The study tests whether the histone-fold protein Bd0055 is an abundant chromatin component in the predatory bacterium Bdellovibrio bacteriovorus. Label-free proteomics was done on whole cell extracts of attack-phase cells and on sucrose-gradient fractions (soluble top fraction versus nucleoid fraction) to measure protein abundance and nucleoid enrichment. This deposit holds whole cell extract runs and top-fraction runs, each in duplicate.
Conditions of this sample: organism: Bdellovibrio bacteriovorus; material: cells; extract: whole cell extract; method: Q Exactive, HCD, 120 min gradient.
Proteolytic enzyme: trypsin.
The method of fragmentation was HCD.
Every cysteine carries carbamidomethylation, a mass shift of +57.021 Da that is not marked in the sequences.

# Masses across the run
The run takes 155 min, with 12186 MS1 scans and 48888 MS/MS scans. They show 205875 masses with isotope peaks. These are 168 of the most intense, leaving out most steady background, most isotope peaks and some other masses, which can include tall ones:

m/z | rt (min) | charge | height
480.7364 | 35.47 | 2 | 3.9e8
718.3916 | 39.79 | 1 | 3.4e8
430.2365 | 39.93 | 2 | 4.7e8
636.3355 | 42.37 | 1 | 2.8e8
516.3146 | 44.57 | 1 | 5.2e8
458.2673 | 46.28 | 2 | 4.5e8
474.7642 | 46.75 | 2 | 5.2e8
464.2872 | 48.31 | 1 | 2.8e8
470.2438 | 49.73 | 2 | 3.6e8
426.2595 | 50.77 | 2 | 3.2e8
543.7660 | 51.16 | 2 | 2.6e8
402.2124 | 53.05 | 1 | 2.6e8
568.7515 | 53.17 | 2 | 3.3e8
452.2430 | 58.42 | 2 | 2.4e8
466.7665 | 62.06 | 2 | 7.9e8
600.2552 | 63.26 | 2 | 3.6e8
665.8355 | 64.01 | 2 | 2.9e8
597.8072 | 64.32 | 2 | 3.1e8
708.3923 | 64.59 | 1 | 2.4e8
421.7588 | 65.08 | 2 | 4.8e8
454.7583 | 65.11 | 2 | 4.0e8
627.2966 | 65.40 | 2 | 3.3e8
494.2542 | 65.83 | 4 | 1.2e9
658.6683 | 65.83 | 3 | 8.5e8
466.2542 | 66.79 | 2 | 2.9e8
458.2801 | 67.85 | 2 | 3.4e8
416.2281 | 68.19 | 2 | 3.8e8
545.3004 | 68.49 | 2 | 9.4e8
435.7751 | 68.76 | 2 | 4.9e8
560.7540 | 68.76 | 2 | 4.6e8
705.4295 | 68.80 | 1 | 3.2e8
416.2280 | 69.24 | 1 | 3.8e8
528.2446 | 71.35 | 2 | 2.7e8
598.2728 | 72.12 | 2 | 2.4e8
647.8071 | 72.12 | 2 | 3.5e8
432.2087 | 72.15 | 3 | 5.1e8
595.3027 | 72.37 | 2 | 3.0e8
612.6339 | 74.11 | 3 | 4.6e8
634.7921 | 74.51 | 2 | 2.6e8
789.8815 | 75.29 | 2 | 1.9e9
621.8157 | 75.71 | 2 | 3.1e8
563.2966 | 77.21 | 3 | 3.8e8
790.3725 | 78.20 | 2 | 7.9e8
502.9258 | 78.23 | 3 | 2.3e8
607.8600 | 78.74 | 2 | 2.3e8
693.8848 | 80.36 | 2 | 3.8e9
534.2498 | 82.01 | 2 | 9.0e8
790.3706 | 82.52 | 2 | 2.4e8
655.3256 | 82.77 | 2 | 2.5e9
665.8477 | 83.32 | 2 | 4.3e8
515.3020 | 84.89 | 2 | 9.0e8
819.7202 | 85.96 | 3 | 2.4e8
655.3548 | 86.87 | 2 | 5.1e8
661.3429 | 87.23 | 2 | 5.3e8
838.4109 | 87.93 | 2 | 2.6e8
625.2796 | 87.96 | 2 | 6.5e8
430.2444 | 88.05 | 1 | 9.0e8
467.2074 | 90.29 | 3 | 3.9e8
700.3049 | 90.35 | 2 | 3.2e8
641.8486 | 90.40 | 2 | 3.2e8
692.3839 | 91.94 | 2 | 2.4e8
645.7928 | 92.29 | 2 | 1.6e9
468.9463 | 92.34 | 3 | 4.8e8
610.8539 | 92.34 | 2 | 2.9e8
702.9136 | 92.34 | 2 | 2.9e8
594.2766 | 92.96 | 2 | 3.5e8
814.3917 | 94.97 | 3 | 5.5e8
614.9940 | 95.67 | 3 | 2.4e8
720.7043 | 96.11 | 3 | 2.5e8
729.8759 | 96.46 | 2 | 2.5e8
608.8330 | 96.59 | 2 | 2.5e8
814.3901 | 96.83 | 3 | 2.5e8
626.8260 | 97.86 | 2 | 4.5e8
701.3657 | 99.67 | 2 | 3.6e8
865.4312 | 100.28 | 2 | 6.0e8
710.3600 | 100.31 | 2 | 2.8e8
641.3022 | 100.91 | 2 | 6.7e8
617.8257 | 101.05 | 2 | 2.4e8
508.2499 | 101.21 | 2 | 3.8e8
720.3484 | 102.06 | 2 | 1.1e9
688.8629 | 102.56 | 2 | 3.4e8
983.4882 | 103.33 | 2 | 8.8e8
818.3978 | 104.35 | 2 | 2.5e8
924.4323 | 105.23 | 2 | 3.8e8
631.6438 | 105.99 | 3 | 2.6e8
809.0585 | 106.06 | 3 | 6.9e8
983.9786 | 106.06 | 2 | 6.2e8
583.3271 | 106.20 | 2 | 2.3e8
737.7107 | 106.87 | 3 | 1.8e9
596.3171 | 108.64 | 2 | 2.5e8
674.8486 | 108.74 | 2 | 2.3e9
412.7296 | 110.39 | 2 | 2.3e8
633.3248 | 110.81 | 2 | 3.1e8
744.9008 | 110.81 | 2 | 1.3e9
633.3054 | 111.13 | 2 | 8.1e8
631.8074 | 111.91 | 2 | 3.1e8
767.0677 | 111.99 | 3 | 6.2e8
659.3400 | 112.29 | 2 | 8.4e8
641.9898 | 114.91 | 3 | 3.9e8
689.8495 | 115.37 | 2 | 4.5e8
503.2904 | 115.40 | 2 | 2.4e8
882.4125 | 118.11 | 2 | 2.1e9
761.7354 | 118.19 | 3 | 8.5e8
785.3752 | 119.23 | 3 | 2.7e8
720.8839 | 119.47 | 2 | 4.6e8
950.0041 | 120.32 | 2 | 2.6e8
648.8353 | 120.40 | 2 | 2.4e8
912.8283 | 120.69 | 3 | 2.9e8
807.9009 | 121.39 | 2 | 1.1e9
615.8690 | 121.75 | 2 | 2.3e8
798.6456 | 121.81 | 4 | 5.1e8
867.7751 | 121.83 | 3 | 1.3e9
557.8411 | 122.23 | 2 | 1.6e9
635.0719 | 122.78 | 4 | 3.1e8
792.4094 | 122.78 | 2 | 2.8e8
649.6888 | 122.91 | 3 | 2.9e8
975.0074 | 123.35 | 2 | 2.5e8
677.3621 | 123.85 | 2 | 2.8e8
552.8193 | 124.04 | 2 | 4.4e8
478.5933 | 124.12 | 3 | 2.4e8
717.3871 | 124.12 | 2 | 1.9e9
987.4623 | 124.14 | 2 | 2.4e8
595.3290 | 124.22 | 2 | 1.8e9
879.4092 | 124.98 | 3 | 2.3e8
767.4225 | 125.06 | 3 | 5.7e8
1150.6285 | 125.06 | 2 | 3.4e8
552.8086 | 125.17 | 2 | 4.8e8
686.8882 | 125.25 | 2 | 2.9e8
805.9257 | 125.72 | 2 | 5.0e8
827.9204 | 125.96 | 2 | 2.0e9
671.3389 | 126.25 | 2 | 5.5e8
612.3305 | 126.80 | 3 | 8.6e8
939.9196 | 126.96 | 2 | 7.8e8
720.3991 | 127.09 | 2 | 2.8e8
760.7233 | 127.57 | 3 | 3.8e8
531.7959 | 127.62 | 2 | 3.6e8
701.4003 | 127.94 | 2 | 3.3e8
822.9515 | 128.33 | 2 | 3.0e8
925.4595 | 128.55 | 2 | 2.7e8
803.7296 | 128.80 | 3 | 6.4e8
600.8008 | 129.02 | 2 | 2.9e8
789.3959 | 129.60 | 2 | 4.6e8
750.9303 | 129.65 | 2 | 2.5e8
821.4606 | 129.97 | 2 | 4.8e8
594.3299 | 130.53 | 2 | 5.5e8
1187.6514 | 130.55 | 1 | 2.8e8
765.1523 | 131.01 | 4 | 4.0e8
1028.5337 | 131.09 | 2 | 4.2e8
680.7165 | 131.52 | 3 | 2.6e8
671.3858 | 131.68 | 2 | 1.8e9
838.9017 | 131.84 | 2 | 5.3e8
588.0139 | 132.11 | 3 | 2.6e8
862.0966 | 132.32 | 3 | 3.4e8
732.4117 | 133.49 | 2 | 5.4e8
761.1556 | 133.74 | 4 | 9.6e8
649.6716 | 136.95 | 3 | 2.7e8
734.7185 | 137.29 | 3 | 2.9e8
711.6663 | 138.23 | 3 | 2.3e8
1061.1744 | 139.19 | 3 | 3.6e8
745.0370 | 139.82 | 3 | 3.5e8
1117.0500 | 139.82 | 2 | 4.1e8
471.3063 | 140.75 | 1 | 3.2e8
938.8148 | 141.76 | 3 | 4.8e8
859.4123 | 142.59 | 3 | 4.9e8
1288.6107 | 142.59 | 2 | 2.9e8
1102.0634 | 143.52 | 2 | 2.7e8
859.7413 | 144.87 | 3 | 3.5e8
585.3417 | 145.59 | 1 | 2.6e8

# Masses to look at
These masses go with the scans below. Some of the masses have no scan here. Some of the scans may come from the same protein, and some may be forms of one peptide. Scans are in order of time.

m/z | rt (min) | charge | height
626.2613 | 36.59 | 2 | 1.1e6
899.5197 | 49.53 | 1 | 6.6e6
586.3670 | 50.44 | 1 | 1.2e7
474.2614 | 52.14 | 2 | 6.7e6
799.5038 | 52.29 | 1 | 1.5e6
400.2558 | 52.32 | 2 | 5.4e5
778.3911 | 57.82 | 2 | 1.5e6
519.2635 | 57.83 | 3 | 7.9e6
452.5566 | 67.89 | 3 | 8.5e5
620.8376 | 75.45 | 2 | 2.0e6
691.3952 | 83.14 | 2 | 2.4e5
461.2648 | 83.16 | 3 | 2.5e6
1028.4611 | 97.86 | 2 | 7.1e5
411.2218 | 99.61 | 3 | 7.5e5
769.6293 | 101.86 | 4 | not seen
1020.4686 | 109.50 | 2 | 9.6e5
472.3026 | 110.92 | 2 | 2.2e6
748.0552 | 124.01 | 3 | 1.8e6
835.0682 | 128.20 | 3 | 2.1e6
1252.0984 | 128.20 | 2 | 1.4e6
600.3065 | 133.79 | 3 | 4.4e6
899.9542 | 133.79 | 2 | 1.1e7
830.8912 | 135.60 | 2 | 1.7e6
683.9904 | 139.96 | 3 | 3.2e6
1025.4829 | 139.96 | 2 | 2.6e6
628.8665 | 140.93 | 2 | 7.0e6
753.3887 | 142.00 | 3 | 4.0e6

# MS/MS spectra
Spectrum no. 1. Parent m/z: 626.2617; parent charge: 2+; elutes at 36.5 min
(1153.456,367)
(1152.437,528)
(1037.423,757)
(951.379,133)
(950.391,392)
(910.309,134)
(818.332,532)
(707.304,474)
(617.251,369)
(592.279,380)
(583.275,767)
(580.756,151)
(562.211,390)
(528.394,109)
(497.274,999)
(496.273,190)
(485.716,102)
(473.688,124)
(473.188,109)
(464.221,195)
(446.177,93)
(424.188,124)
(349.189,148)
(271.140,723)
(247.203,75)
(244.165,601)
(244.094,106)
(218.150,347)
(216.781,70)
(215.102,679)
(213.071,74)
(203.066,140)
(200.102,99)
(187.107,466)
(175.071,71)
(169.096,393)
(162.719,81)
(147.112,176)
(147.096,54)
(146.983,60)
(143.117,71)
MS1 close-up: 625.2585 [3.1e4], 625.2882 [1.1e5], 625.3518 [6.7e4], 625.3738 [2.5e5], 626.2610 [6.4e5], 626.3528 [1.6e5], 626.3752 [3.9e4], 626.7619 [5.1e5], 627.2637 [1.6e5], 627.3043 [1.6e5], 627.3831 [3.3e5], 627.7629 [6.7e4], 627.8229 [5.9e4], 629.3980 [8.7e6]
Peptide matches:
1. VDSDQDQDMAK | 0.99
Ions assigned: 1037.423 -> y9+; 215.102 -> b2+; 818.332 -> y7-NH3+; 1152.437 -> y10+; 707.304 -> y6+; 187.107 -> a2+; 950.391 -> y8+; 592.279 -> y5+; 617.251 -> precursor-H2O++; 218.150 -> y2+; 464.221 -> y4+; 147.112 -> y1+; 349.189 -> y3+; 203.066 -> internal-DS; 244.094 -> internal-DQ; 175.071 -> internal-DS-CO

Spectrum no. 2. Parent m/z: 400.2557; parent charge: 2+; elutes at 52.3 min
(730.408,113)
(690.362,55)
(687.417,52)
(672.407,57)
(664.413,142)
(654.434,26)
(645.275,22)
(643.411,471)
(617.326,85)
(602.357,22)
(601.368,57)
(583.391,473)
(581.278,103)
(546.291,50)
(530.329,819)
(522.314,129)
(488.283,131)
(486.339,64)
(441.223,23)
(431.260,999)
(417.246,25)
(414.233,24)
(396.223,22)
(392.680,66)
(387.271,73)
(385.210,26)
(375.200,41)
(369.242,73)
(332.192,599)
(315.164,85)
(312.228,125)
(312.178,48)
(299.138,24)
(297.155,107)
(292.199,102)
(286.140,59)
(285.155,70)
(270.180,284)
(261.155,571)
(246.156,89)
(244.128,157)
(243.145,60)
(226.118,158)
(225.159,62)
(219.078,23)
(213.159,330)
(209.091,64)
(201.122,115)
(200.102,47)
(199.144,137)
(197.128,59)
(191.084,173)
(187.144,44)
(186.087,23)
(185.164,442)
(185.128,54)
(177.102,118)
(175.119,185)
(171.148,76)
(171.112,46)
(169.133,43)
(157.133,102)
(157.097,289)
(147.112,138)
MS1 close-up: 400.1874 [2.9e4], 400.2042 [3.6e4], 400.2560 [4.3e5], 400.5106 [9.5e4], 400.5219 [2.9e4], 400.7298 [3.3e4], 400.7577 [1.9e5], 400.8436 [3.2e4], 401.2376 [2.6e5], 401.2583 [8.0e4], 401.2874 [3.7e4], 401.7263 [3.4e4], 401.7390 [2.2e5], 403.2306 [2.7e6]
Peptide matches:
1. GVIVVANK | 0.99
Ions assigned: 431.260 -> y4+; 530.329 -> y5+; 332.192 -> y3+; 261.155 -> y2+; 643.411 -> y6+; 185.164 -> internal-VI-CO; 213.159 -> internal-VI; 157.097 -> b2+; 270.180 -> b3+; 244.128 -> y2-NH3+; 147.112 -> y1+; 199.144 -> internal-VV; 312.228 -> internal-VIV; 315.164 -> y3-NH3+; 171.148 -> internal-VV-CO; 285.155 -> internal-VAN; 243.145 -> y2-H2O+; 171.112 -> internal-VA; 414.233 -> y4-NH3+; 186.087 -> internal-AN

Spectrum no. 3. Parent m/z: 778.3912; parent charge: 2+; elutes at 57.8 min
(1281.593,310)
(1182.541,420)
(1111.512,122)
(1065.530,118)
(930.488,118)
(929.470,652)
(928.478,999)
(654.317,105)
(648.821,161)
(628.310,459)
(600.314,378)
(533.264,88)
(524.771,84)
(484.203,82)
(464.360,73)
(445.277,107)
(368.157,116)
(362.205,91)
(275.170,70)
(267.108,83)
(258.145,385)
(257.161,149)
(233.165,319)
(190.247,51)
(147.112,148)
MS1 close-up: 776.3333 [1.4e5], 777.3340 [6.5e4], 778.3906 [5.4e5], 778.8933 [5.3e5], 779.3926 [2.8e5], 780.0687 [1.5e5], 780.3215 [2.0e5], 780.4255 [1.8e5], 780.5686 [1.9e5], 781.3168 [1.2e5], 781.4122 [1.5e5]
Peptide matches:
1. FITEHPEAADAVQK | 0.99
Ions assigned: 928.478 -> y9+; 628.310 -> b5+; 1182.541 -> b11+; 258.145 -> y2-NH3+; 600.314 -> a5+; 233.165 -> a2+; 1281.593 -> b12+; 257.161 -> y2-H2O+; 147.112 -> y1+; 1111.512 -> b10+; 1065.530 -> y10+; 368.157 -> internal-TEH; 445.277 -> y4+; 362.205 -> b3+; 533.264 -> y10++; 267.108 -> internal-EH; 484.203 -> internal-PEAAD; 275.170 -> y2+

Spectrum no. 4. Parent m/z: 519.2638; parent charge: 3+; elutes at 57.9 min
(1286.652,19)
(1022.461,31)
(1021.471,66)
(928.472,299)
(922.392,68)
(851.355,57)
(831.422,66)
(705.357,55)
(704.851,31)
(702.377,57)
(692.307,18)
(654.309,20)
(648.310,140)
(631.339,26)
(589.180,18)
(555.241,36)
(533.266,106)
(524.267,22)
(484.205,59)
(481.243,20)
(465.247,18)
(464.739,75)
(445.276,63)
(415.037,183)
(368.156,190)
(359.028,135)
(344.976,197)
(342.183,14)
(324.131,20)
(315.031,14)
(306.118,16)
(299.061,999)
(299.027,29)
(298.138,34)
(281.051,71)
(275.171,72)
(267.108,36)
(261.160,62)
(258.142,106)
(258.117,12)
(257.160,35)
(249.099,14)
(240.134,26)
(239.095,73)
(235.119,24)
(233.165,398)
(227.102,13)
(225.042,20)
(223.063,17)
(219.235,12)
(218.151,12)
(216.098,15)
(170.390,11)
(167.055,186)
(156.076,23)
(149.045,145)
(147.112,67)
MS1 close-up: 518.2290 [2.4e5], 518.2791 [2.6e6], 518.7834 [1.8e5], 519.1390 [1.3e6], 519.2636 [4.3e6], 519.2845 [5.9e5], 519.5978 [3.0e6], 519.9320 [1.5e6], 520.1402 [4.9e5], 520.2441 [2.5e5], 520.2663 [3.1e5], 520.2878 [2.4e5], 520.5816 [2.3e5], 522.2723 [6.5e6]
Same neutral mass as scan 3, in a different charge state and at about the same time. The peaks in common include that scan's y1+, y2+, y4+, y9+ and y10++.
Peptide matches:
1. FITEHPEAADAVQK | 0.99
Ions assigned: 233.165 -> a2+; 928.472 -> y9+; 368.156 -> internal-TEH; 648.310 -> y12++; 258.142 -> y2-NH3+; 533.266 -> y10++; 464.739 -> y9++; 275.171 -> y2+; 147.112 -> y1+; 831.422 -> y8+; 445.276 -> y4+; 261.160 -> b2+; 484.205 -> internal-PEAAD; 702.377 -> y7+; 555.241 -> internal-PEAADA; 257.160 -> y2-H2O+; 298.138 -> internal-PEA; 704.851 -> y13++; 631.339 -> y6+; 524.267 -> y10-H2O++

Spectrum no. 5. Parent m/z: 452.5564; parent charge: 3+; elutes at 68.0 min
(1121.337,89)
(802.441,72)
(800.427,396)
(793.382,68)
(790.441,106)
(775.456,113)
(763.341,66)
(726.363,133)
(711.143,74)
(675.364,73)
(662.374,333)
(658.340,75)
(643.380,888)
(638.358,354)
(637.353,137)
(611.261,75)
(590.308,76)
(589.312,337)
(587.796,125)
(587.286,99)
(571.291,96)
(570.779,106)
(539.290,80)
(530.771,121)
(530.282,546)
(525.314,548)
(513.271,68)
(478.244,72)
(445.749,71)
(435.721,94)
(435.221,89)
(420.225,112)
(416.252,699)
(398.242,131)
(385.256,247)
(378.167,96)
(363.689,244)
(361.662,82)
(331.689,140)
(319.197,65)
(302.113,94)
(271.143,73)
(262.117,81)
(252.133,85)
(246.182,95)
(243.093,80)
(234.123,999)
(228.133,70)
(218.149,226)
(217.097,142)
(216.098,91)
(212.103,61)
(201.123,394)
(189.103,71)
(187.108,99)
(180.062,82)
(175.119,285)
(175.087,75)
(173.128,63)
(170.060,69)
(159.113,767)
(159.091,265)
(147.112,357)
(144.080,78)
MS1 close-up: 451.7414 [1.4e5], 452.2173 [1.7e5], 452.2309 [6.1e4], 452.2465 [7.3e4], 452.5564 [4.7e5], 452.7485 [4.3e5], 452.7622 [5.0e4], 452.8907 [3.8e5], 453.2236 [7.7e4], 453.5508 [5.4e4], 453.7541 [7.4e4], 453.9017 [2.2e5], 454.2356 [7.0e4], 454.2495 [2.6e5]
Peptide matches:
1. TNWDLHGM(ox)PIR | 0.99
Ions assigned: 525.314 -> y5-CH4SO+; 589.312 -> y5+; 662.374 -> y6-CH4SO+; 175.119 -> y1+; 159.091 -> immonium W; 385.256 -> y3+; 363.689 -> y6++; 331.689 -> y6-CH4SO++; 726.363 -> y6+; 775.456 -> y7-CH4SO+; 570.779 -> y9++; 216.098 -> b2+

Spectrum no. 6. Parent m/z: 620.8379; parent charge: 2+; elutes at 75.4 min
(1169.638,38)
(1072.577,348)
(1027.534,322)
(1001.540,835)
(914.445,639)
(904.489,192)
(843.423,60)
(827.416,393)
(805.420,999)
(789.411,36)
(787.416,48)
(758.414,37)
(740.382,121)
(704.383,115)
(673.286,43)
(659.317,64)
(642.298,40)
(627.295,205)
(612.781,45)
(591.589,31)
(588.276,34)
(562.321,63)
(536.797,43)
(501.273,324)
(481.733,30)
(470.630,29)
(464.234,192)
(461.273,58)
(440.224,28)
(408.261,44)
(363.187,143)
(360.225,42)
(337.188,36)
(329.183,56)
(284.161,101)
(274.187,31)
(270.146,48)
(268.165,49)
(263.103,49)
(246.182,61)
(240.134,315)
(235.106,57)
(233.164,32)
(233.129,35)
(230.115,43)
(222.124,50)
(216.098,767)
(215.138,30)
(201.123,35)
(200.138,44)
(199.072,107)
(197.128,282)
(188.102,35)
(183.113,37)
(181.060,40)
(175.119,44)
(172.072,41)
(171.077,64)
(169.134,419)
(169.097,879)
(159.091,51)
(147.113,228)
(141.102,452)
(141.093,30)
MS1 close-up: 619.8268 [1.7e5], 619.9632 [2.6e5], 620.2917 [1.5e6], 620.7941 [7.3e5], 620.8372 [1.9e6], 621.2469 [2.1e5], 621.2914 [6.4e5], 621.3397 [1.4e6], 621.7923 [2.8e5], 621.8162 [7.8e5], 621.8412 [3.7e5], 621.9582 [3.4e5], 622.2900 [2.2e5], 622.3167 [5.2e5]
Peptide matches:
1. APAPVWGTTNVK | 0.99
Ions assigned: 805.420 -> y7+; 169.097 -> b2+; 1001.540 -> y9+; 141.102 -> a2+; 169.134 -> internal-PV-CO; 1072.577 -> y10+; 501.273 -> y9++; 240.134 -> b3+; 197.128 -> internal-PV; 147.113 -> y1+; 904.489 -> y8+; 562.321 -> y5+; 246.182 -> y2+; 461.273 -> y4+; 159.091 -> immonium W; 222.124 -> b3-H2O+; 268.165 -> internal-APV; 787.416 -> y7-H2O+; 536.797 -> y10++; 360.225 -> y3+; 1169.638 -> y11+; 337.188 -> b4+
Apparently also in the isolation window: TNLSSLYTSEK/2 at m/z 621.81, with 216.098 -> b2+; 329.183 -> b3+; 363.187 -> y3+; 464.234 -> y4+; 627.295 -> y5+; 740.382 -> y6+; 827.416 -> y7+; 914.445 -> y8+; 1027.534 -> y9+

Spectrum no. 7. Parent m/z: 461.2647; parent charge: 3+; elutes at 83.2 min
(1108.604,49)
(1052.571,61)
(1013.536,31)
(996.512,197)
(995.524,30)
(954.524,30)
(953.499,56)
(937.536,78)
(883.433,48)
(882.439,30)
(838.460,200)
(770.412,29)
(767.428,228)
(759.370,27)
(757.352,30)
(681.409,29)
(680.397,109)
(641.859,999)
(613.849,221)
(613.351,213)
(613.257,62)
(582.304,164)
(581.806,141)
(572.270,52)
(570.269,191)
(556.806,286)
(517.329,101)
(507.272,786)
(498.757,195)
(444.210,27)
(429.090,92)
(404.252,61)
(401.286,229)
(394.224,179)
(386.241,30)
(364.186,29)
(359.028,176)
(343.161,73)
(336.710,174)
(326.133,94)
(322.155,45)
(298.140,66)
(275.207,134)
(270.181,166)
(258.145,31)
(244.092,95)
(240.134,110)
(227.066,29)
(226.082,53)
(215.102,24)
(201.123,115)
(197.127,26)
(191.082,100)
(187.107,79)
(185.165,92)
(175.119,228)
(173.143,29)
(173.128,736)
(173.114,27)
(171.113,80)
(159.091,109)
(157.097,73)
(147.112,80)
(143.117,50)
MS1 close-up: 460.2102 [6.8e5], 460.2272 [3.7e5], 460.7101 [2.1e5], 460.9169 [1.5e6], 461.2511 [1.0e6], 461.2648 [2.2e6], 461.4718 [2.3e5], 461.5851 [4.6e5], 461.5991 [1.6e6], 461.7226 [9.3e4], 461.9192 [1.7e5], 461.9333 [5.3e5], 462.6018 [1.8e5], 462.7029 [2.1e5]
Peptide matches:
1. VGLVPEDRDIIR | 0.99
Ions assigned: 641.859 -> y11++; 507.272 -> y8++; 556.806 -> y9++; 401.286 -> y3+; 175.119 -> y1+; 613.849 -> y10++ iso1; 613.351 -> y10++; 996.512 -> y8-NH3+; 498.757 -> y8-NH3++; 394.224 -> y6++; 336.710 -> y5++; 270.181 -> b3+; 171.113 -> internal-GL; 157.097 -> b2+; 613.257 -> internal-PEDRD; 143.117 -> internal-GL-CO; 1013.536 -> y8+; 995.524 -> y8-H2O+; 770.412 -> y6-NH3+; 197.127 -> internal-VP
Apparently also in the isolation window: TVQDVASYLEKK/3 at m/z 460.92, with 147.112 -> y1+; 201.123 -> b2+; 275.207 -> y2+; 404.252 -> y3+; 444.210 -> b4+; 680.397 -> y5+; 767.428 -> y6+; 838.460 -> y7+; 937.536 -> y8+

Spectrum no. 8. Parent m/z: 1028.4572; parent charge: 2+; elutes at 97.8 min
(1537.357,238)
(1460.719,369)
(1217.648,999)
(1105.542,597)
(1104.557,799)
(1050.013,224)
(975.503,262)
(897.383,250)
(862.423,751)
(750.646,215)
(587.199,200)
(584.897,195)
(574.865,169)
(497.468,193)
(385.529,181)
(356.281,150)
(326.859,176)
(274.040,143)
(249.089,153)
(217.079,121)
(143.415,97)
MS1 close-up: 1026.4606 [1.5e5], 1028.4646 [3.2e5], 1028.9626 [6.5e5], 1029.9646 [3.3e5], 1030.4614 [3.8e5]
Peptide matches:
1. SEMTM(ox)NEIEIDSNQLSAK | 0.60
2. SEM(ox)TMNEIEIDSNQLSAK | 0.30
Too few site-determining ions to place the modification firmly.
Ions assigned for the leading candidate: 1217.648 -> y11+; 1104.557 -> y10+; 862.423 -> y8+; 1460.719 -> y13+; 975.503 -> y9+; 249.089 -> internal-TM(ox); 217.079 -> b2+

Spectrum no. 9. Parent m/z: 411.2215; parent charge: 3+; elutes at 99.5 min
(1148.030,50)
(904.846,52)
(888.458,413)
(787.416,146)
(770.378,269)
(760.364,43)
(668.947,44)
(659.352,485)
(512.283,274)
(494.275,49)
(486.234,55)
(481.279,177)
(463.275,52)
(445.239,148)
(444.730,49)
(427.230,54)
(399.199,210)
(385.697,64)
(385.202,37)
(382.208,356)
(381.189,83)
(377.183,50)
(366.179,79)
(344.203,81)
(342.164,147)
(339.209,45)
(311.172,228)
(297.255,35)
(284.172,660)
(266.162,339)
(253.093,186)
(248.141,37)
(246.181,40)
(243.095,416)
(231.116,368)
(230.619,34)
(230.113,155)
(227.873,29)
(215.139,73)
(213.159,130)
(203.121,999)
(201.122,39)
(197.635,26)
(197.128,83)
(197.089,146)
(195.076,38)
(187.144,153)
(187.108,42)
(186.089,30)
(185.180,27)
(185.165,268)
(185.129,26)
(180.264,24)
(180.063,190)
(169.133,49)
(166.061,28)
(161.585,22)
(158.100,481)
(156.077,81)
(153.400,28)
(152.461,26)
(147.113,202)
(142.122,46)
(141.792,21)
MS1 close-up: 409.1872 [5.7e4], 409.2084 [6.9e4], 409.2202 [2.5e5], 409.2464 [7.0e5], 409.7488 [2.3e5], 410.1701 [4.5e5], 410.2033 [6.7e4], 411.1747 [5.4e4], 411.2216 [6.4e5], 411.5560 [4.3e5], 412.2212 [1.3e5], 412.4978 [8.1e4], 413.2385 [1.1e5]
Peptide matches:
1. MVLTQFLDHK | 0.99
Ions assigned: 203.121 -> a2+; 284.172 -> y2+; 659.352 -> y5+; 888.458 -> y7+; 231.116 -> b2+; 266.162 -> y2-H2O+; 512.283 -> y4+; 770.378 -> y6-NH3+; 185.165 -> internal-VL-CO; 399.199 -> y3+; 147.113 -> y1+; 253.093 -> internal-DH; 230.113 -> internal-TQ; 187.144 -> internal-LT-CO; 787.416 -> y6+; 213.159 -> internal-VL; 197.128 -> internal-LT-H2O; 381.189 -> y3-H2O+; 344.203 -> b3+; 366.179 -> internal-LDH; 215.139 -> internal-LT; 385.697 -> y6-NH3++; 377.183 -> internal-TQF; 494.275 -> y4-H2O+; 444.730 -> y7++; 385.202 -> y6-H2O++

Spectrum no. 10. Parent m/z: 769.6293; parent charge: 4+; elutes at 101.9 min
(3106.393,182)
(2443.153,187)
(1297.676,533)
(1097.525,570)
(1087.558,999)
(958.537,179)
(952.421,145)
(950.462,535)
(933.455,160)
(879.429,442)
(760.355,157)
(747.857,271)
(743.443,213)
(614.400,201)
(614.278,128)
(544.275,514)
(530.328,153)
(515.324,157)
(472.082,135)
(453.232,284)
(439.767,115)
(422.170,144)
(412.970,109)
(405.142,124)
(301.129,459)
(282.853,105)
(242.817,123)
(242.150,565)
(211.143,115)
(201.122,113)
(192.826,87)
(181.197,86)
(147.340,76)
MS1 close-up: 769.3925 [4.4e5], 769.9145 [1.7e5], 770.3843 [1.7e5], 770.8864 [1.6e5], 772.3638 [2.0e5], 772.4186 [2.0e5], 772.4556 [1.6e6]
Peptide matches: unassigned

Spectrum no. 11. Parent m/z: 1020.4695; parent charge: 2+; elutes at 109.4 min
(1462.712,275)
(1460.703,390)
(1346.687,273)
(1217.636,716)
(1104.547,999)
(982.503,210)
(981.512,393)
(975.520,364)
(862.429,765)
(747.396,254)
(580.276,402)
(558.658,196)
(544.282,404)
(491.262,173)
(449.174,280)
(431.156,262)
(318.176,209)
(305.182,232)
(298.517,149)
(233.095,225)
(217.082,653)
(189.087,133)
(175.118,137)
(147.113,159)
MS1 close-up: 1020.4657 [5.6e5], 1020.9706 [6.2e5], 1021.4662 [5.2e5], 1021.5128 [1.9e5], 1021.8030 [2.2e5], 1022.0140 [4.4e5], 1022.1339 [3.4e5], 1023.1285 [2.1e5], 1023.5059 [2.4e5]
Peptide matches:
1. SEMTMNEIEIDSNQLSAK | 0.99
Ions assigned: 1104.547 -> y10+; 862.429 -> y8+; 1217.636 -> y11+; 217.082 -> b2+; 1460.703 -> y13+; 975.520 -> y9+; 449.174 -> b4+; 1346.687 -> y12+; 431.156 -> b4-H2O+; 747.396 -> y7+; 305.182 -> y3+; 233.095 -> internal-MT; 147.113 -> y1+; 189.087 -> a2+

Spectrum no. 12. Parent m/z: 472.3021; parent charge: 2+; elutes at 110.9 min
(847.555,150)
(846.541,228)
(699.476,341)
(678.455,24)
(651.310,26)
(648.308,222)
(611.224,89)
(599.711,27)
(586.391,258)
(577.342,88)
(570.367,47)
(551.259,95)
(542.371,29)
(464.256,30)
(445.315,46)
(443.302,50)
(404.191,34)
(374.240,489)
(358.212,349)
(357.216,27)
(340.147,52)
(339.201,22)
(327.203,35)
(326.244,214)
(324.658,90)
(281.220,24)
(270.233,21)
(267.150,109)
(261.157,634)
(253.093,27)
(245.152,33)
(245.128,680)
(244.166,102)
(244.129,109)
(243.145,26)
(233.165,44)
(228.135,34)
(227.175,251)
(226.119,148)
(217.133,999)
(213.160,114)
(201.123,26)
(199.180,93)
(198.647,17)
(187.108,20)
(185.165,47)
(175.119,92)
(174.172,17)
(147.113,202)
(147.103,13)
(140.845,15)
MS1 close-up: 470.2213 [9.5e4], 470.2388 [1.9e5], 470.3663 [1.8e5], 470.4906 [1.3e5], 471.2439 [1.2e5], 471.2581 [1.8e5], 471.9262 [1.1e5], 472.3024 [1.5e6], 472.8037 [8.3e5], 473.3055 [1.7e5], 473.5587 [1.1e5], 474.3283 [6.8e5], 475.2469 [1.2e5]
Peptide matches:
1. PFLLVINK | 0.99
Ions assigned: 217.133 -> a2+; 245.128 -> b2+; 261.157 -> y2+; 374.240 -> y3+; 358.212 -> b3+; 699.476 -> y6+; 586.391 -> y5+; 227.175 -> internal-LL; 846.541 -> y7+; 326.244 -> internal-LLV; 147.113 -> y1+; 213.160 -> internal-LV; 244.129 -> y2-NH3+; 199.180 -> internal-LL-CO; 570.367 -> b5+; 185.165 -> internal-LV-CO; 327.203 -> internal-VIN; 228.135 -> internal-IN; 542.371 -> a5+; 357.216 -> y3-NH3+; 243.145 -> y2-H2O+

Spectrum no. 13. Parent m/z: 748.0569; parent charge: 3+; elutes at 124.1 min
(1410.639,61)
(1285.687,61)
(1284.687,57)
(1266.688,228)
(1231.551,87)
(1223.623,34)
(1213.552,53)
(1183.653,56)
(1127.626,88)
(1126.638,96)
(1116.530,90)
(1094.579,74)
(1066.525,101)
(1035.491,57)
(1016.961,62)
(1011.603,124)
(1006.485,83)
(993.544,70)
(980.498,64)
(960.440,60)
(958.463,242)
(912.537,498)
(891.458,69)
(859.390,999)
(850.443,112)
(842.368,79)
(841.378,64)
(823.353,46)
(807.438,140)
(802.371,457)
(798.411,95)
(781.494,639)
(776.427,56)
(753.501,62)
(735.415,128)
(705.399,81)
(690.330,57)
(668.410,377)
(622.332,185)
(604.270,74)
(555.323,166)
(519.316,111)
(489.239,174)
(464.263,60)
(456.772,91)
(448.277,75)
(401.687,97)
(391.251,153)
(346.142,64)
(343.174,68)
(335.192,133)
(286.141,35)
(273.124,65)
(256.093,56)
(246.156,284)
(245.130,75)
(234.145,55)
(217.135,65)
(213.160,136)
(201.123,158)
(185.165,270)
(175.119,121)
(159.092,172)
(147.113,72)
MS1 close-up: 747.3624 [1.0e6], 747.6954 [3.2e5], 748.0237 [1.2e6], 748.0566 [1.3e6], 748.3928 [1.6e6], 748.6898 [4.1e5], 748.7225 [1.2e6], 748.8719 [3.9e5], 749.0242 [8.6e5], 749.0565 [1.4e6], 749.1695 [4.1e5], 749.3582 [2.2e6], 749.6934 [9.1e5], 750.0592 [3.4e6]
Peptide matches:
1. RADIVLLMVDGTVGPTDQDAR | 0.99
Ions assigned: 859.390 -> y8+; 781.494 -> b7+; 912.537 -> b8+; 802.371 -> y7+; 668.410 -> b6+; 246.156 -> y2+; 185.165 -> internal-IV-CO; 958.463 -> y9+; 1266.688 -> b12-H2O+; 489.239 -> y4+; 555.323 -> b5+; 201.123 -> internal-TV; 391.251 -> b7++; 213.160 -> internal-IV; 1011.603 -> b9+; 175.119 -> y1+; 401.687 -> y7++; 1126.638 -> b10+; 456.772 -> b8++; 1116.530 -> y11+; 1231.551 -> y12+; 842.368 -> y8-NH3+; 245.130 -> internal-LM; 604.270 -> y5+; 343.174 -> b3+; 346.142 -> internal-MVD; 841.378 -> y8-H2O+; 753.501 -> a7+; 1183.653 -> b11+; 1213.552 -> y12-H2O+

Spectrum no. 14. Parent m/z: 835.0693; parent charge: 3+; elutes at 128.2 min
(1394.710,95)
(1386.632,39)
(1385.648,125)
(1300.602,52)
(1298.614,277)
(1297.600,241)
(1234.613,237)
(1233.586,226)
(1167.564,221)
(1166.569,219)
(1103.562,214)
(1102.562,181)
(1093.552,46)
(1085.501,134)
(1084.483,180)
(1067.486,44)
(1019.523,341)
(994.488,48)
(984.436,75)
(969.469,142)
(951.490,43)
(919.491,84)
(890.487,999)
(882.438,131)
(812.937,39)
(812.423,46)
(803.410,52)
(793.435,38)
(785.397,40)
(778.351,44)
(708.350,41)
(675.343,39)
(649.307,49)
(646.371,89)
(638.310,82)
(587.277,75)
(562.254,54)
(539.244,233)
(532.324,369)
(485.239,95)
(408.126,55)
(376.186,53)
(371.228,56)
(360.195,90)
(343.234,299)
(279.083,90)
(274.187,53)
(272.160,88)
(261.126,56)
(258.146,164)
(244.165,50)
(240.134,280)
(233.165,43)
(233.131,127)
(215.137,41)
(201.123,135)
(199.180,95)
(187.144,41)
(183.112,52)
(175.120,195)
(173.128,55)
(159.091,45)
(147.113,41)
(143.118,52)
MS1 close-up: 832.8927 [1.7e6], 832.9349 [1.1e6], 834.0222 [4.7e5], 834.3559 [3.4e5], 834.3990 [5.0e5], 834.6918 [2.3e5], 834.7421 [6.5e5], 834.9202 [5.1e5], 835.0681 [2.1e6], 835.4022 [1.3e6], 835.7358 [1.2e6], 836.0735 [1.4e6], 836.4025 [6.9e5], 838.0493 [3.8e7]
Peptide matches:
1. M(ox)IVSDIAGTTIDSVDSPFVYNDK | 0.99
Ions assigned: 539.244 -> y4+; 1233.586 -> b12+; 1084.483 -> y9+; 969.469 -> y8+; 882.438 -> y7+; 233.131 -> a2+; 1385.648 -> y12+; 485.239 -> y8++; 360.195 -> b3+; 638.310 -> y5+; 261.126 -> b2+; 562.254 -> b5+; 376.186 -> y3+; 803.410 -> b8+; 1067.486 -> y9-NH3+; 147.113 -> y1+; 785.397 -> y6+; 675.343 -> b6+
Apparently also in the isolation window: VTGIMM(ox)EPFNPFLR/2 at m/z 834.42, with 175.120 -> y1+; 201.123 -> b2+; 258.146 -> b3+; 371.228 -> b4+; 532.324 -> y4+; 646.371 -> y5+; 649.307 -> b6+; 778.351 -> b7+; 793.435 -> y6+; 890.487 -> y7+; 1166.569 -> y9+; 1297.600 -> y10+

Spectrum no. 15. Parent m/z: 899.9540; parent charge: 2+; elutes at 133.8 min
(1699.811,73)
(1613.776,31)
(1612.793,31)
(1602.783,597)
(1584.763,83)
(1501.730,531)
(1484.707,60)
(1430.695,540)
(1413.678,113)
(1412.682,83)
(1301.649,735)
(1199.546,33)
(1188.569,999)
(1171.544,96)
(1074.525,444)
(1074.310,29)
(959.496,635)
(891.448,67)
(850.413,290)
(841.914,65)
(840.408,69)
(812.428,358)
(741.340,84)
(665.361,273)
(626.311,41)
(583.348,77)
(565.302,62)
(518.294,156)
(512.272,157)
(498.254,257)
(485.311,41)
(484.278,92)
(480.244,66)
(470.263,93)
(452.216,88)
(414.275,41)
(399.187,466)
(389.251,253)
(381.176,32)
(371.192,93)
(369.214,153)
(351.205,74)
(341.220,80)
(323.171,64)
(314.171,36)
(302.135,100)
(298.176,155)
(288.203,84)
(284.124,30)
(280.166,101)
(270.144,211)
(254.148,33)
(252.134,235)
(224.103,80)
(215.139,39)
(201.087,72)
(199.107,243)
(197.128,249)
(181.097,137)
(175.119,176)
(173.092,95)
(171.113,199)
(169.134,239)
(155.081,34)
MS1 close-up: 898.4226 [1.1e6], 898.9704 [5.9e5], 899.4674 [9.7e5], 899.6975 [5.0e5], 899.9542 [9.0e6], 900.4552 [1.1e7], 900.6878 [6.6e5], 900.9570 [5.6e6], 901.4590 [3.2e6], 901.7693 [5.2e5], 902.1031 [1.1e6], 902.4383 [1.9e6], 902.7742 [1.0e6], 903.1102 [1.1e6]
Peptide matches:
1. VPTAELNDFFFETIR | 0.99
Ions assigned: 1188.569 -> y9+; 1301.649 -> y10+; 959.496 -> y7+; 1602.783 -> y13+; 1430.695 -> y11+; 1501.730 -> y12+; 399.187 -> internal-PTAE; 1074.525 -> y8+; 812.428 -> y6+; 850.413 -> y14++; 665.361 -> y5+; 498.254 -> b5+; 389.251 -> y3+; 197.128 -> b2+; 199.107 -> internal-PT; 169.134 -> a2+; 252.134 -> internal-PTA-H2O; 270.144 -> internal-PTA; 171.113 -> internal-PT-CO; 175.119 -> y1+; 512.272 -> internal-PTAEL; 518.294 -> y4+; 298.176 -> b3+; 369.214 -> b4+; 181.097 -> internal-PT-H2O; 1413.678 -> y11-NH3+; 280.166 -> b3-H2O+; 302.135 -> internal-TAE; 1171.544 -> y9-NH3+; 173.092 -> internal-TA; 470.263 -> a5+; 288.203 -> y2+; 1584.763 -> y13-H2O+; 1412.682 -> y11-H2O+; 341.220 -> a4+; 351.205 -> b4-H2O+; 201.087 -> internal-AE; 840.408 -> b8+; 891.448 -> precursor-NH3++; 841.914 -> y14-NH3++; 1484.707 -> y12-NH3+; 626.311 -> internal-PTAELN; 215.139 -> internal-TI; 314.171 -> internal-AEL; 155.081 -> internal-TA-H2O; 284.124 -> internal-TAE-H2O

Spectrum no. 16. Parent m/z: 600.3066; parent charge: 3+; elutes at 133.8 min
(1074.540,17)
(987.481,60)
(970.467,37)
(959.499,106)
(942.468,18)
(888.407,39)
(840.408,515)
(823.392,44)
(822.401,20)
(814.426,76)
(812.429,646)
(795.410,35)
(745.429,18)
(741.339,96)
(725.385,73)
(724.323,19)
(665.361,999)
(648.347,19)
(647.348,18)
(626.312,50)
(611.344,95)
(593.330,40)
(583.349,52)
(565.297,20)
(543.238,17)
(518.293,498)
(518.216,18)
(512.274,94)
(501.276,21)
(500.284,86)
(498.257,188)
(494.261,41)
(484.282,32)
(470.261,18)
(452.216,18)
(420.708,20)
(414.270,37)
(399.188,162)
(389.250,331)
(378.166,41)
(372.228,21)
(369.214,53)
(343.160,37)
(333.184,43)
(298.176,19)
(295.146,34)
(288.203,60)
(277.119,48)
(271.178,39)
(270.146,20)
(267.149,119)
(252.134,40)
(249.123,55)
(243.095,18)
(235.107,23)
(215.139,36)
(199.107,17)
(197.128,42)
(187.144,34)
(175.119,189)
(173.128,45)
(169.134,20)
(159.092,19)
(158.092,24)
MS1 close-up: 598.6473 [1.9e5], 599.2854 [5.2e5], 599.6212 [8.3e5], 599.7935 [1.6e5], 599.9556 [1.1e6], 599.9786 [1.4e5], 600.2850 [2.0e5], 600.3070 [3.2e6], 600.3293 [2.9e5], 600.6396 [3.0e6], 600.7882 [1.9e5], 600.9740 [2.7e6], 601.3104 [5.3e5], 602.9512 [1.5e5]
The same neutral mass as scan 15, at another charge and at about the same time. The peaks in common include scan 15's y1+, y2+, y3+, y4+, y5+, y6+, y7+ and y8+.
Peptide matches:
1. VPTAELNDFFFETIR | 0.98
Ions assigned: 665.361 -> y5+; 812.429 -> y6+; 840.408 -> b8+; 518.293 -> y4+; 389.250 -> y3+; 175.119 -> y1+; 498.257 -> b5+; 399.188 -> internal-PTAE; 267.149 -> internal-FF-CO; 959.499 -> y7+; 611.344 -> b6+; 512.274 -> internal-PTAEL; 500.284 -> y4-H2O+; 725.385 -> b7+; 987.481 -> b9+; 288.203 -> y2+; 249.123 -> internal-FE-CO; 369.214 -> b4+; 583.349 -> a6+; 626.312 -> internal-PTAELN; 277.119 -> internal-FE; 823.392 -> b8-NH3+; 333.184 -> y5++; 197.128 -> b2+; 378.166 -> internal-FET; 252.134 -> internal-PTA-H2O; 593.330 -> b6-H2O+; 271.178 -> y2-NH3+; 343.160 -> internal-LND; 215.139 -> internal-TI; 795.410 -> y6-NH3+; 295.146 -> internal-FF; 187.144 -> internal-TI-CO; 158.092 -> y1-NH3+; 372.228 -> y3-NH3+; 270.146 -> internal-PTA; 822.401 -> b8-H2O+; 169.134 -> a2+; 298.176 -> b3+; 942.468 -> y7-NH3+; 470.261 -> a5+; 647.348 -> y5-H2O+; 199.107 -> internal-PT; 1074.540 -> y8+

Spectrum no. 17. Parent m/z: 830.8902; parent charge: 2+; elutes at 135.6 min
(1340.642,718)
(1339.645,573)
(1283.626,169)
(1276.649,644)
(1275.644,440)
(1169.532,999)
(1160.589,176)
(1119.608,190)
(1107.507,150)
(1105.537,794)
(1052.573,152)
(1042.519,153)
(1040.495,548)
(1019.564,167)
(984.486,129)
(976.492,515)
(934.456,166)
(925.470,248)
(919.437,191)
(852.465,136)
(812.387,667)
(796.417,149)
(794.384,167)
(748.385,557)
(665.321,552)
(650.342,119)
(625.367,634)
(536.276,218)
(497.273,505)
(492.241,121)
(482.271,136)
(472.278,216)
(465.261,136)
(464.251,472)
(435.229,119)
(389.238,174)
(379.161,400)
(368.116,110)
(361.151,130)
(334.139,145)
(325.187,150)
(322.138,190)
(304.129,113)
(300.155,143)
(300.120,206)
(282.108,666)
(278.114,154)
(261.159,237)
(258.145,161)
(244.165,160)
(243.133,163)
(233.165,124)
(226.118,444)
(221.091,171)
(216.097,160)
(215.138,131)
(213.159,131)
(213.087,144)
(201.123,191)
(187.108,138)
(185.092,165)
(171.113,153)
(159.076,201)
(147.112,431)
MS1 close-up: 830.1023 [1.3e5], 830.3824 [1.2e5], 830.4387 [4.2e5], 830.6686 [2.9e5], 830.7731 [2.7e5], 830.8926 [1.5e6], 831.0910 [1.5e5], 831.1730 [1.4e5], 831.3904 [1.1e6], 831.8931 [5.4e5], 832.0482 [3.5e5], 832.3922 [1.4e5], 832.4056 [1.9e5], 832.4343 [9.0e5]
Peptide matches:
1. TGYGLEDLFEM(ox)IEK | 0.99
Ions assigned: 1169.532 -> y9+; 1105.537 -> y9-CH4SO+; 1340.642 -> y11+ iso1; 812.387 -> y6+; 1276.649 -> y11-CH4SO+ iso1; 1339.645 -> y11+; 748.385 -> y6-CH4SO+; 665.321 -> y5+; 1040.495 -> y8+; 976.492 -> y8-CH4SO+; 464.251 -> a5+; 1275.644 -> y11-CH4SO+; 147.112 -> y1+; 379.161 -> b4+; 925.470 -> y7+; 536.276 -> y4+; 472.278 -> y4-CH4SO+; 159.076 -> b2+; 322.138 -> b3+; 389.238 -> y3+; 794.384 -> y6-H2O+; 258.145 -> y2-H2O+; 278.114 -> internal-GYG; 1107.507 -> b10-H2O+; 300.155 -> internal-GLE; 361.151 -> b4-H2O+; 492.241 -> b5+; 304.129 -> b3-H2O+

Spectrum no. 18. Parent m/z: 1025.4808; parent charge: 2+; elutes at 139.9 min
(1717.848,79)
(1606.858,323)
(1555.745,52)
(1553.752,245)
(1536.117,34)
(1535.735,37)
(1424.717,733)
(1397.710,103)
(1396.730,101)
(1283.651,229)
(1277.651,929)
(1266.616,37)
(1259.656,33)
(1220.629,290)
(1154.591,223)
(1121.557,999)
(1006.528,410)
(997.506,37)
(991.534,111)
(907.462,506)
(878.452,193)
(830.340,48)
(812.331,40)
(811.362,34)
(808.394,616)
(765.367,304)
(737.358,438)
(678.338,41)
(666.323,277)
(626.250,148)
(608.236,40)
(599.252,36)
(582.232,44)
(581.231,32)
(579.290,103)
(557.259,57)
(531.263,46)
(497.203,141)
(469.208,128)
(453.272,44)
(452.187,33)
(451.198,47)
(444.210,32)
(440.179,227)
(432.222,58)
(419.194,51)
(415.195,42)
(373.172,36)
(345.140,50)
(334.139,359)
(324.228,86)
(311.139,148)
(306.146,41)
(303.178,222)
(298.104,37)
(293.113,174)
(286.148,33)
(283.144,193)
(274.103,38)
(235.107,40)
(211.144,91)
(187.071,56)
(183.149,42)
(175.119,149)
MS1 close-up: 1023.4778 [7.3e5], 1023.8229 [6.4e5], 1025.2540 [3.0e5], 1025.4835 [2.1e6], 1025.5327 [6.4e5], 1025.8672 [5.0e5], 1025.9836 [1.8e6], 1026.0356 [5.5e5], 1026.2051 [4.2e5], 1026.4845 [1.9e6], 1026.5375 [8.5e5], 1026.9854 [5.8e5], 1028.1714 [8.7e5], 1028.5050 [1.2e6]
Peptide matches:
1. ADFYEFGVDVVAASFEQR | 0.99
Ions assigned: 1121.557 -> y10+; 1277.651 -> y12+; 1424.717 -> y13+; 808.394 -> y7+; 907.462 -> y8+; 737.358 -> y6+; 1006.528 -> y9+; 334.139 -> b3+; 1220.629 -> y11+; 666.323 -> y5+; 1553.752 -> y14+; 440.179 -> internal-FYE; 303.178 -> y2+; 283.144 -> internal-FY-CO; 293.113 -> internal-YE; 175.119 -> y1+; 311.139 -> internal-FY; 626.250 -> b5+; 497.203 -> b4+; 469.208 -> a4+; 579.290 -> y4+; 432.222 -> y3+; 187.071 -> b2+; 419.194 -> internal-FGVD; 830.340 -> b7+; 415.195 -> y3-NH3+; 306.146 -> a3+; 812.331 -> b7-H2O+; 235.107 -> internal-SF; 608.236 -> b5-H2O+; 1535.735 -> y14-H2O+; 286.148 -> y2-NH3+
Apparently also in the isolation window: VSADAPLLEYLISFNQNR/2 at m/z 1025.54, with 373.172 -> b4+; 444.210 -> b5+; 531.263 -> y4+; 765.367 -> y6+; 878.452 -> y7+; 991.534 -> y8+; 1154.591 -> y9+; 1396.730 -> y11+; 1606.858 -> y13+

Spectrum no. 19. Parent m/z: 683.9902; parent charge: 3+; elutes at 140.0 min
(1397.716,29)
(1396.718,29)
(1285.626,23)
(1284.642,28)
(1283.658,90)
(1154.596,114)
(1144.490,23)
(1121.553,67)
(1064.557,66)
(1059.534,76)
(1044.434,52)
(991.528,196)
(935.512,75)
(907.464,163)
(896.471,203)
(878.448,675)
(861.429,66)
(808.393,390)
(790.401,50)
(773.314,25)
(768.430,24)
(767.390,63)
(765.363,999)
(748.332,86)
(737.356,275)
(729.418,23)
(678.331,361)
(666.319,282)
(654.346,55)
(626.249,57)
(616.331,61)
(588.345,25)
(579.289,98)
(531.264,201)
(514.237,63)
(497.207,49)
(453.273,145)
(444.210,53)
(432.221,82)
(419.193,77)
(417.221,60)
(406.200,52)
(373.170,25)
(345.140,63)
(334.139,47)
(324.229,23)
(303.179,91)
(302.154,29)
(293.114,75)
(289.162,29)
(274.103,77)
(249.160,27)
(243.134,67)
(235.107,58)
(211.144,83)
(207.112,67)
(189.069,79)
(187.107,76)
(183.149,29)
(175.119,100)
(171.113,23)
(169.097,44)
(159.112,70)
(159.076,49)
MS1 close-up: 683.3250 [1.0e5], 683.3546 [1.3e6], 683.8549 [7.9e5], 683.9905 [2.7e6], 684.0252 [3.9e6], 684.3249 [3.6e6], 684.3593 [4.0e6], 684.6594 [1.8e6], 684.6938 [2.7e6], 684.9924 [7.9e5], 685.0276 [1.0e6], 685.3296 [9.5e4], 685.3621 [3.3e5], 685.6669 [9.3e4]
The same neutral mass as scan 18, in a different charge state and at about the same time. Recurring here: scan 18's y2+, y3+, y4+, y5+, y6+, y7+, y8+ and y10+.
Peptide matches:
1. ADFYEFGVDVVAASFEQR | 0.99
Ions assigned: 808.393 -> y7+; 666.319 -> y5+; 737.356 -> y6+; 907.464 -> y8+; 175.119 -> y1+; 579.289 -> y4+; 303.179 -> y2+; 432.221 -> y3+; 419.193 -> internal-FGVD; 1121.553 -> y10+; 626.249 -> b5+; 1044.434 -> b9+; 497.207 -> b4+; 159.076 -> a2+; 334.139 -> b3+; 773.314 -> b6+
Apparently also in the isolation window: VSADAPLLEYLISFNQNR/3 at m/z 684.03, with 187.107 -> b2+; 289.162 -> y2+; 373.170 -> b4+; 417.221 -> y3+; 444.210 -> b5+; 531.264 -> y4+; 654.346 -> b7+; 678.331 -> y5+; 765.363 -> y6+; 878.448 -> y7+; 896.471 -> b9+; 991.528 -> y8+; 1059.534 -> b10+; 1154.596 -> y9+; 1396.718 -> y11+

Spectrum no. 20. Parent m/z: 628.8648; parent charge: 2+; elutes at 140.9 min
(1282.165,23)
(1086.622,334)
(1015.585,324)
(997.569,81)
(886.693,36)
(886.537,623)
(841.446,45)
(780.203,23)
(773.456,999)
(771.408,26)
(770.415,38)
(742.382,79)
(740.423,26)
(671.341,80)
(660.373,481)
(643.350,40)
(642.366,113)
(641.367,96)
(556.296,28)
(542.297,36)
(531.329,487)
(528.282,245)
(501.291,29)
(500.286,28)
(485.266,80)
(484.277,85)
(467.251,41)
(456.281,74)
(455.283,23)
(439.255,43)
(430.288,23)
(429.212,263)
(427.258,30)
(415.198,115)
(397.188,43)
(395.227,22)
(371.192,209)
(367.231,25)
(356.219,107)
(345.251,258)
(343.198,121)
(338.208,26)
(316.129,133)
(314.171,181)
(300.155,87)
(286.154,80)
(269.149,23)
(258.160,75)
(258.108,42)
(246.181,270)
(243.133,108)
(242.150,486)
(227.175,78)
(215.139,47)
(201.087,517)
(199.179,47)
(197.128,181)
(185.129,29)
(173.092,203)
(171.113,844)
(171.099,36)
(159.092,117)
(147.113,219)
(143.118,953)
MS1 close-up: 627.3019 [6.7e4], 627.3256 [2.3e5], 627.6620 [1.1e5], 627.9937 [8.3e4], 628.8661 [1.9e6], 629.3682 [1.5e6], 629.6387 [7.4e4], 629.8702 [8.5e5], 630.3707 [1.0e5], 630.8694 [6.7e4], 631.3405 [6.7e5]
Peptide matches:
1. GLAEILEWVVK | 0.99
Ions assigned: 773.456 -> y6+; 143.118 -> a2+; 171.113 -> b2+; 886.537 -> y7+; 201.087 -> internal-AE; 531.329 -> y4+; 242.150 -> b3+; 660.373 -> y5+; 1086.622 -> y9+; 1015.585 -> y8+; 246.181 -> y2+; 429.212 -> internal-LEW; 345.251 -> y3+; 528.282 -> internal-LEWV; 147.113 -> y1+; 371.192 -> b4+; 173.092 -> internal-AE-CO; 314.171 -> internal-LAE; 316.129 -> internal-EW; 343.198 -> a4+; 159.092 -> immonium W; 415.198 -> internal-EWV; 642.366 -> y5-H2O+; 243.133 -> internal-EI; 356.219 -> internal-EIL; 484.277 -> b5+; 997.569 -> y8-H2O+; 286.154 -> internal-WV; 227.175 -> internal-IL; 258.160 -> internal-WV-CO; 456.281 -> a5+; 215.139 -> internal-EI-CO; 199.179 -> internal-IL-CO; 397.188 -> internal-EWV-H2O; 643.350 -> y5-NH3+; 542.297 -> internal-ILEW; 427.258 -> internal-LAEI; 185.129 -> internal-LA; 338.208 -> internal-EIL-H2O

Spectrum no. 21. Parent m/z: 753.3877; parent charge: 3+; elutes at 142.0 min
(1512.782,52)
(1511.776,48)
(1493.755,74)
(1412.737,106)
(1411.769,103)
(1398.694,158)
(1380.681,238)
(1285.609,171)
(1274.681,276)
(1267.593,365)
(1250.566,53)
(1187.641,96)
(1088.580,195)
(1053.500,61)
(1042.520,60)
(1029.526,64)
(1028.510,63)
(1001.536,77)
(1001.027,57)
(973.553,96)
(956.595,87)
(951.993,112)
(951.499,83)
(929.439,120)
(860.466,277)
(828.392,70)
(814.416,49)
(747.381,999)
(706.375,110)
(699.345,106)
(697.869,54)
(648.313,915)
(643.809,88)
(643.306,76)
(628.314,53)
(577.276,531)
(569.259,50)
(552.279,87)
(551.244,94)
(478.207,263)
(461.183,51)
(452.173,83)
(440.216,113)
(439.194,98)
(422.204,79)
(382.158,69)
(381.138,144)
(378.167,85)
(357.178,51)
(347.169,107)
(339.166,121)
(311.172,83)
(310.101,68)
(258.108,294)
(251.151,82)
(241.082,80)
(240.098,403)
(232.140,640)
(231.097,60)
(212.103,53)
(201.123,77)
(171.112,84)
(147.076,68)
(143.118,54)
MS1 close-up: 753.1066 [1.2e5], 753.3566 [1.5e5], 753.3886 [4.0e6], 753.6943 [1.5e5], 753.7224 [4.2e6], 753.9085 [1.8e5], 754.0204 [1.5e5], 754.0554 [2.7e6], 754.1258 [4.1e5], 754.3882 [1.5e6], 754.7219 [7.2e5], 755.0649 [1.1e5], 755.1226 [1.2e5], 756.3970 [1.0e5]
Peptide matches:
1. EQVTEFLHSVDLIVAVMDGR | 0.99
Ions assigned: 747.381 -> y7+; 648.313 -> y6+; 232.140 -> y2+; 577.276 -> y5+; 240.098 -> b2-H2O+; 1267.593 -> b11-H2O+; 258.108 -> b2+; 860.466 -> y8+; 1274.681 -> y12+; 478.207 -> y4+; 1380.681 -> b12-H2O+; 1088.580 -> y10+; 1285.609 -> b11+; 1398.694 -> b12+; 339.166 -> b3-H2O+; 440.216 -> b4-H2O+; 951.993 -> y17++ iso1; 706.375 -> y13++; 347.169 -> y3+; 439.194 -> internal-HSVD; 1187.641 -> y11+; 973.553 -> y9+; 643.809 -> b11++ iso1; 378.167 -> internal-TEF; 171.112 -> internal-VA; 951.499 -> y17++; 251.151 -> internal-LH; 241.082 -> b2-NH3+; 201.123 -> internal-VT; 1001.536 -> y18++ iso1; 643.306 -> b11++; 1493.755 -> b13-H2O+; 1053.500 -> b9-H2O+; 1042.520 -> b19++; 231.097 -> y4-NH3++; 1001.027 -> y18++; 143.118 -> internal-VA-CO; 1512.782 -> b13+ iso1; 357.178 -> b3+; 461.183 -> y4-NH3+; 569.259 -> b5-H2O+; 1511.776 -> b13+

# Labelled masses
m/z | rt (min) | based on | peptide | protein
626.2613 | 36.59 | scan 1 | VDSDQDQDMAK | engA
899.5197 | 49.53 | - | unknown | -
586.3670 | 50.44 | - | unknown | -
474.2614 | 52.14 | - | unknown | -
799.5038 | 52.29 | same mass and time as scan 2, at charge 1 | GVIVVANK | engA
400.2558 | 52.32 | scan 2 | GVIVVANK | engA
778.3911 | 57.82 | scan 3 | FITEHPEAADAVQK | appC
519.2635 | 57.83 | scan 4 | FITEHPEAADAVQK | appC
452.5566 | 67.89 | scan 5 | TNWDLHGM(ox)PIR | engA
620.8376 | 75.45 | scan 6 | APAPVWGTTNVK | engA
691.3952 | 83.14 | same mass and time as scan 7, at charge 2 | VGLVPEDRDIIR | engA
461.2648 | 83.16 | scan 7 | VGLVPEDRDIIR | engA
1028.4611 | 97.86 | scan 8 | SEMTM(ox)NEIEIDSNQLSAK (site uncertain) | appC
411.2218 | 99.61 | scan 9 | MVLTQFLDHK | appC
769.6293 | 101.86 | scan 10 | unknown | -
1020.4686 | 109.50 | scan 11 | SEMTMNEIEIDSNQLSAK | appC
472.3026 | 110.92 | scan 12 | PFLLVINK | engA
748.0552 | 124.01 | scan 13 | RADIVLLMVDGTVGPTDQDAR | engA
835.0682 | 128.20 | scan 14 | M(ox)IVSDIAGTTIDSVDSPFVYNDK | engA
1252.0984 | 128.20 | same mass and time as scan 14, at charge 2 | M(ox)IVSDIAGTTIDSVDSPFVYNDK | engA
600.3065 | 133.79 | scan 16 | VPTAELNDFFFETIR | engA
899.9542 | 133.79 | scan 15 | VPTAELNDFFFETIR | engA
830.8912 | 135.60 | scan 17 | TGYGLEDLFEM(ox)IEK | engA
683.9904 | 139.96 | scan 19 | ADFYEFGVDVVAASFEQR | engA
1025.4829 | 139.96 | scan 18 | ADFYEFGVDVVAASFEQR | engA
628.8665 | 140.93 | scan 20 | GLAEILEWVVK | engA
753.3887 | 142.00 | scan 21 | EQVTEFLHSVDLIVAVMDGR | engA

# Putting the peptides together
- Scans 1, 2, 5, 6, 7, 12, 13, 14, 15, 16, 17, 18, 19, 20 and 21: 13 peptides of GTPase Der (engA, Q6MLR3). These scans cover residues 81-112, 120-156, 158-168, 206-228, 262-282, 293-300, 338-351, 360-374, 376-387 and 425-435 of its 449 residues.
- Scans 3, 4, 8, 9 and 11: 3 peptides of ABC transporter, membrane spanning protein (appC, Q6ML29). These scans cover residues 2-19, 33-42 and 102-115 of its 404 residues.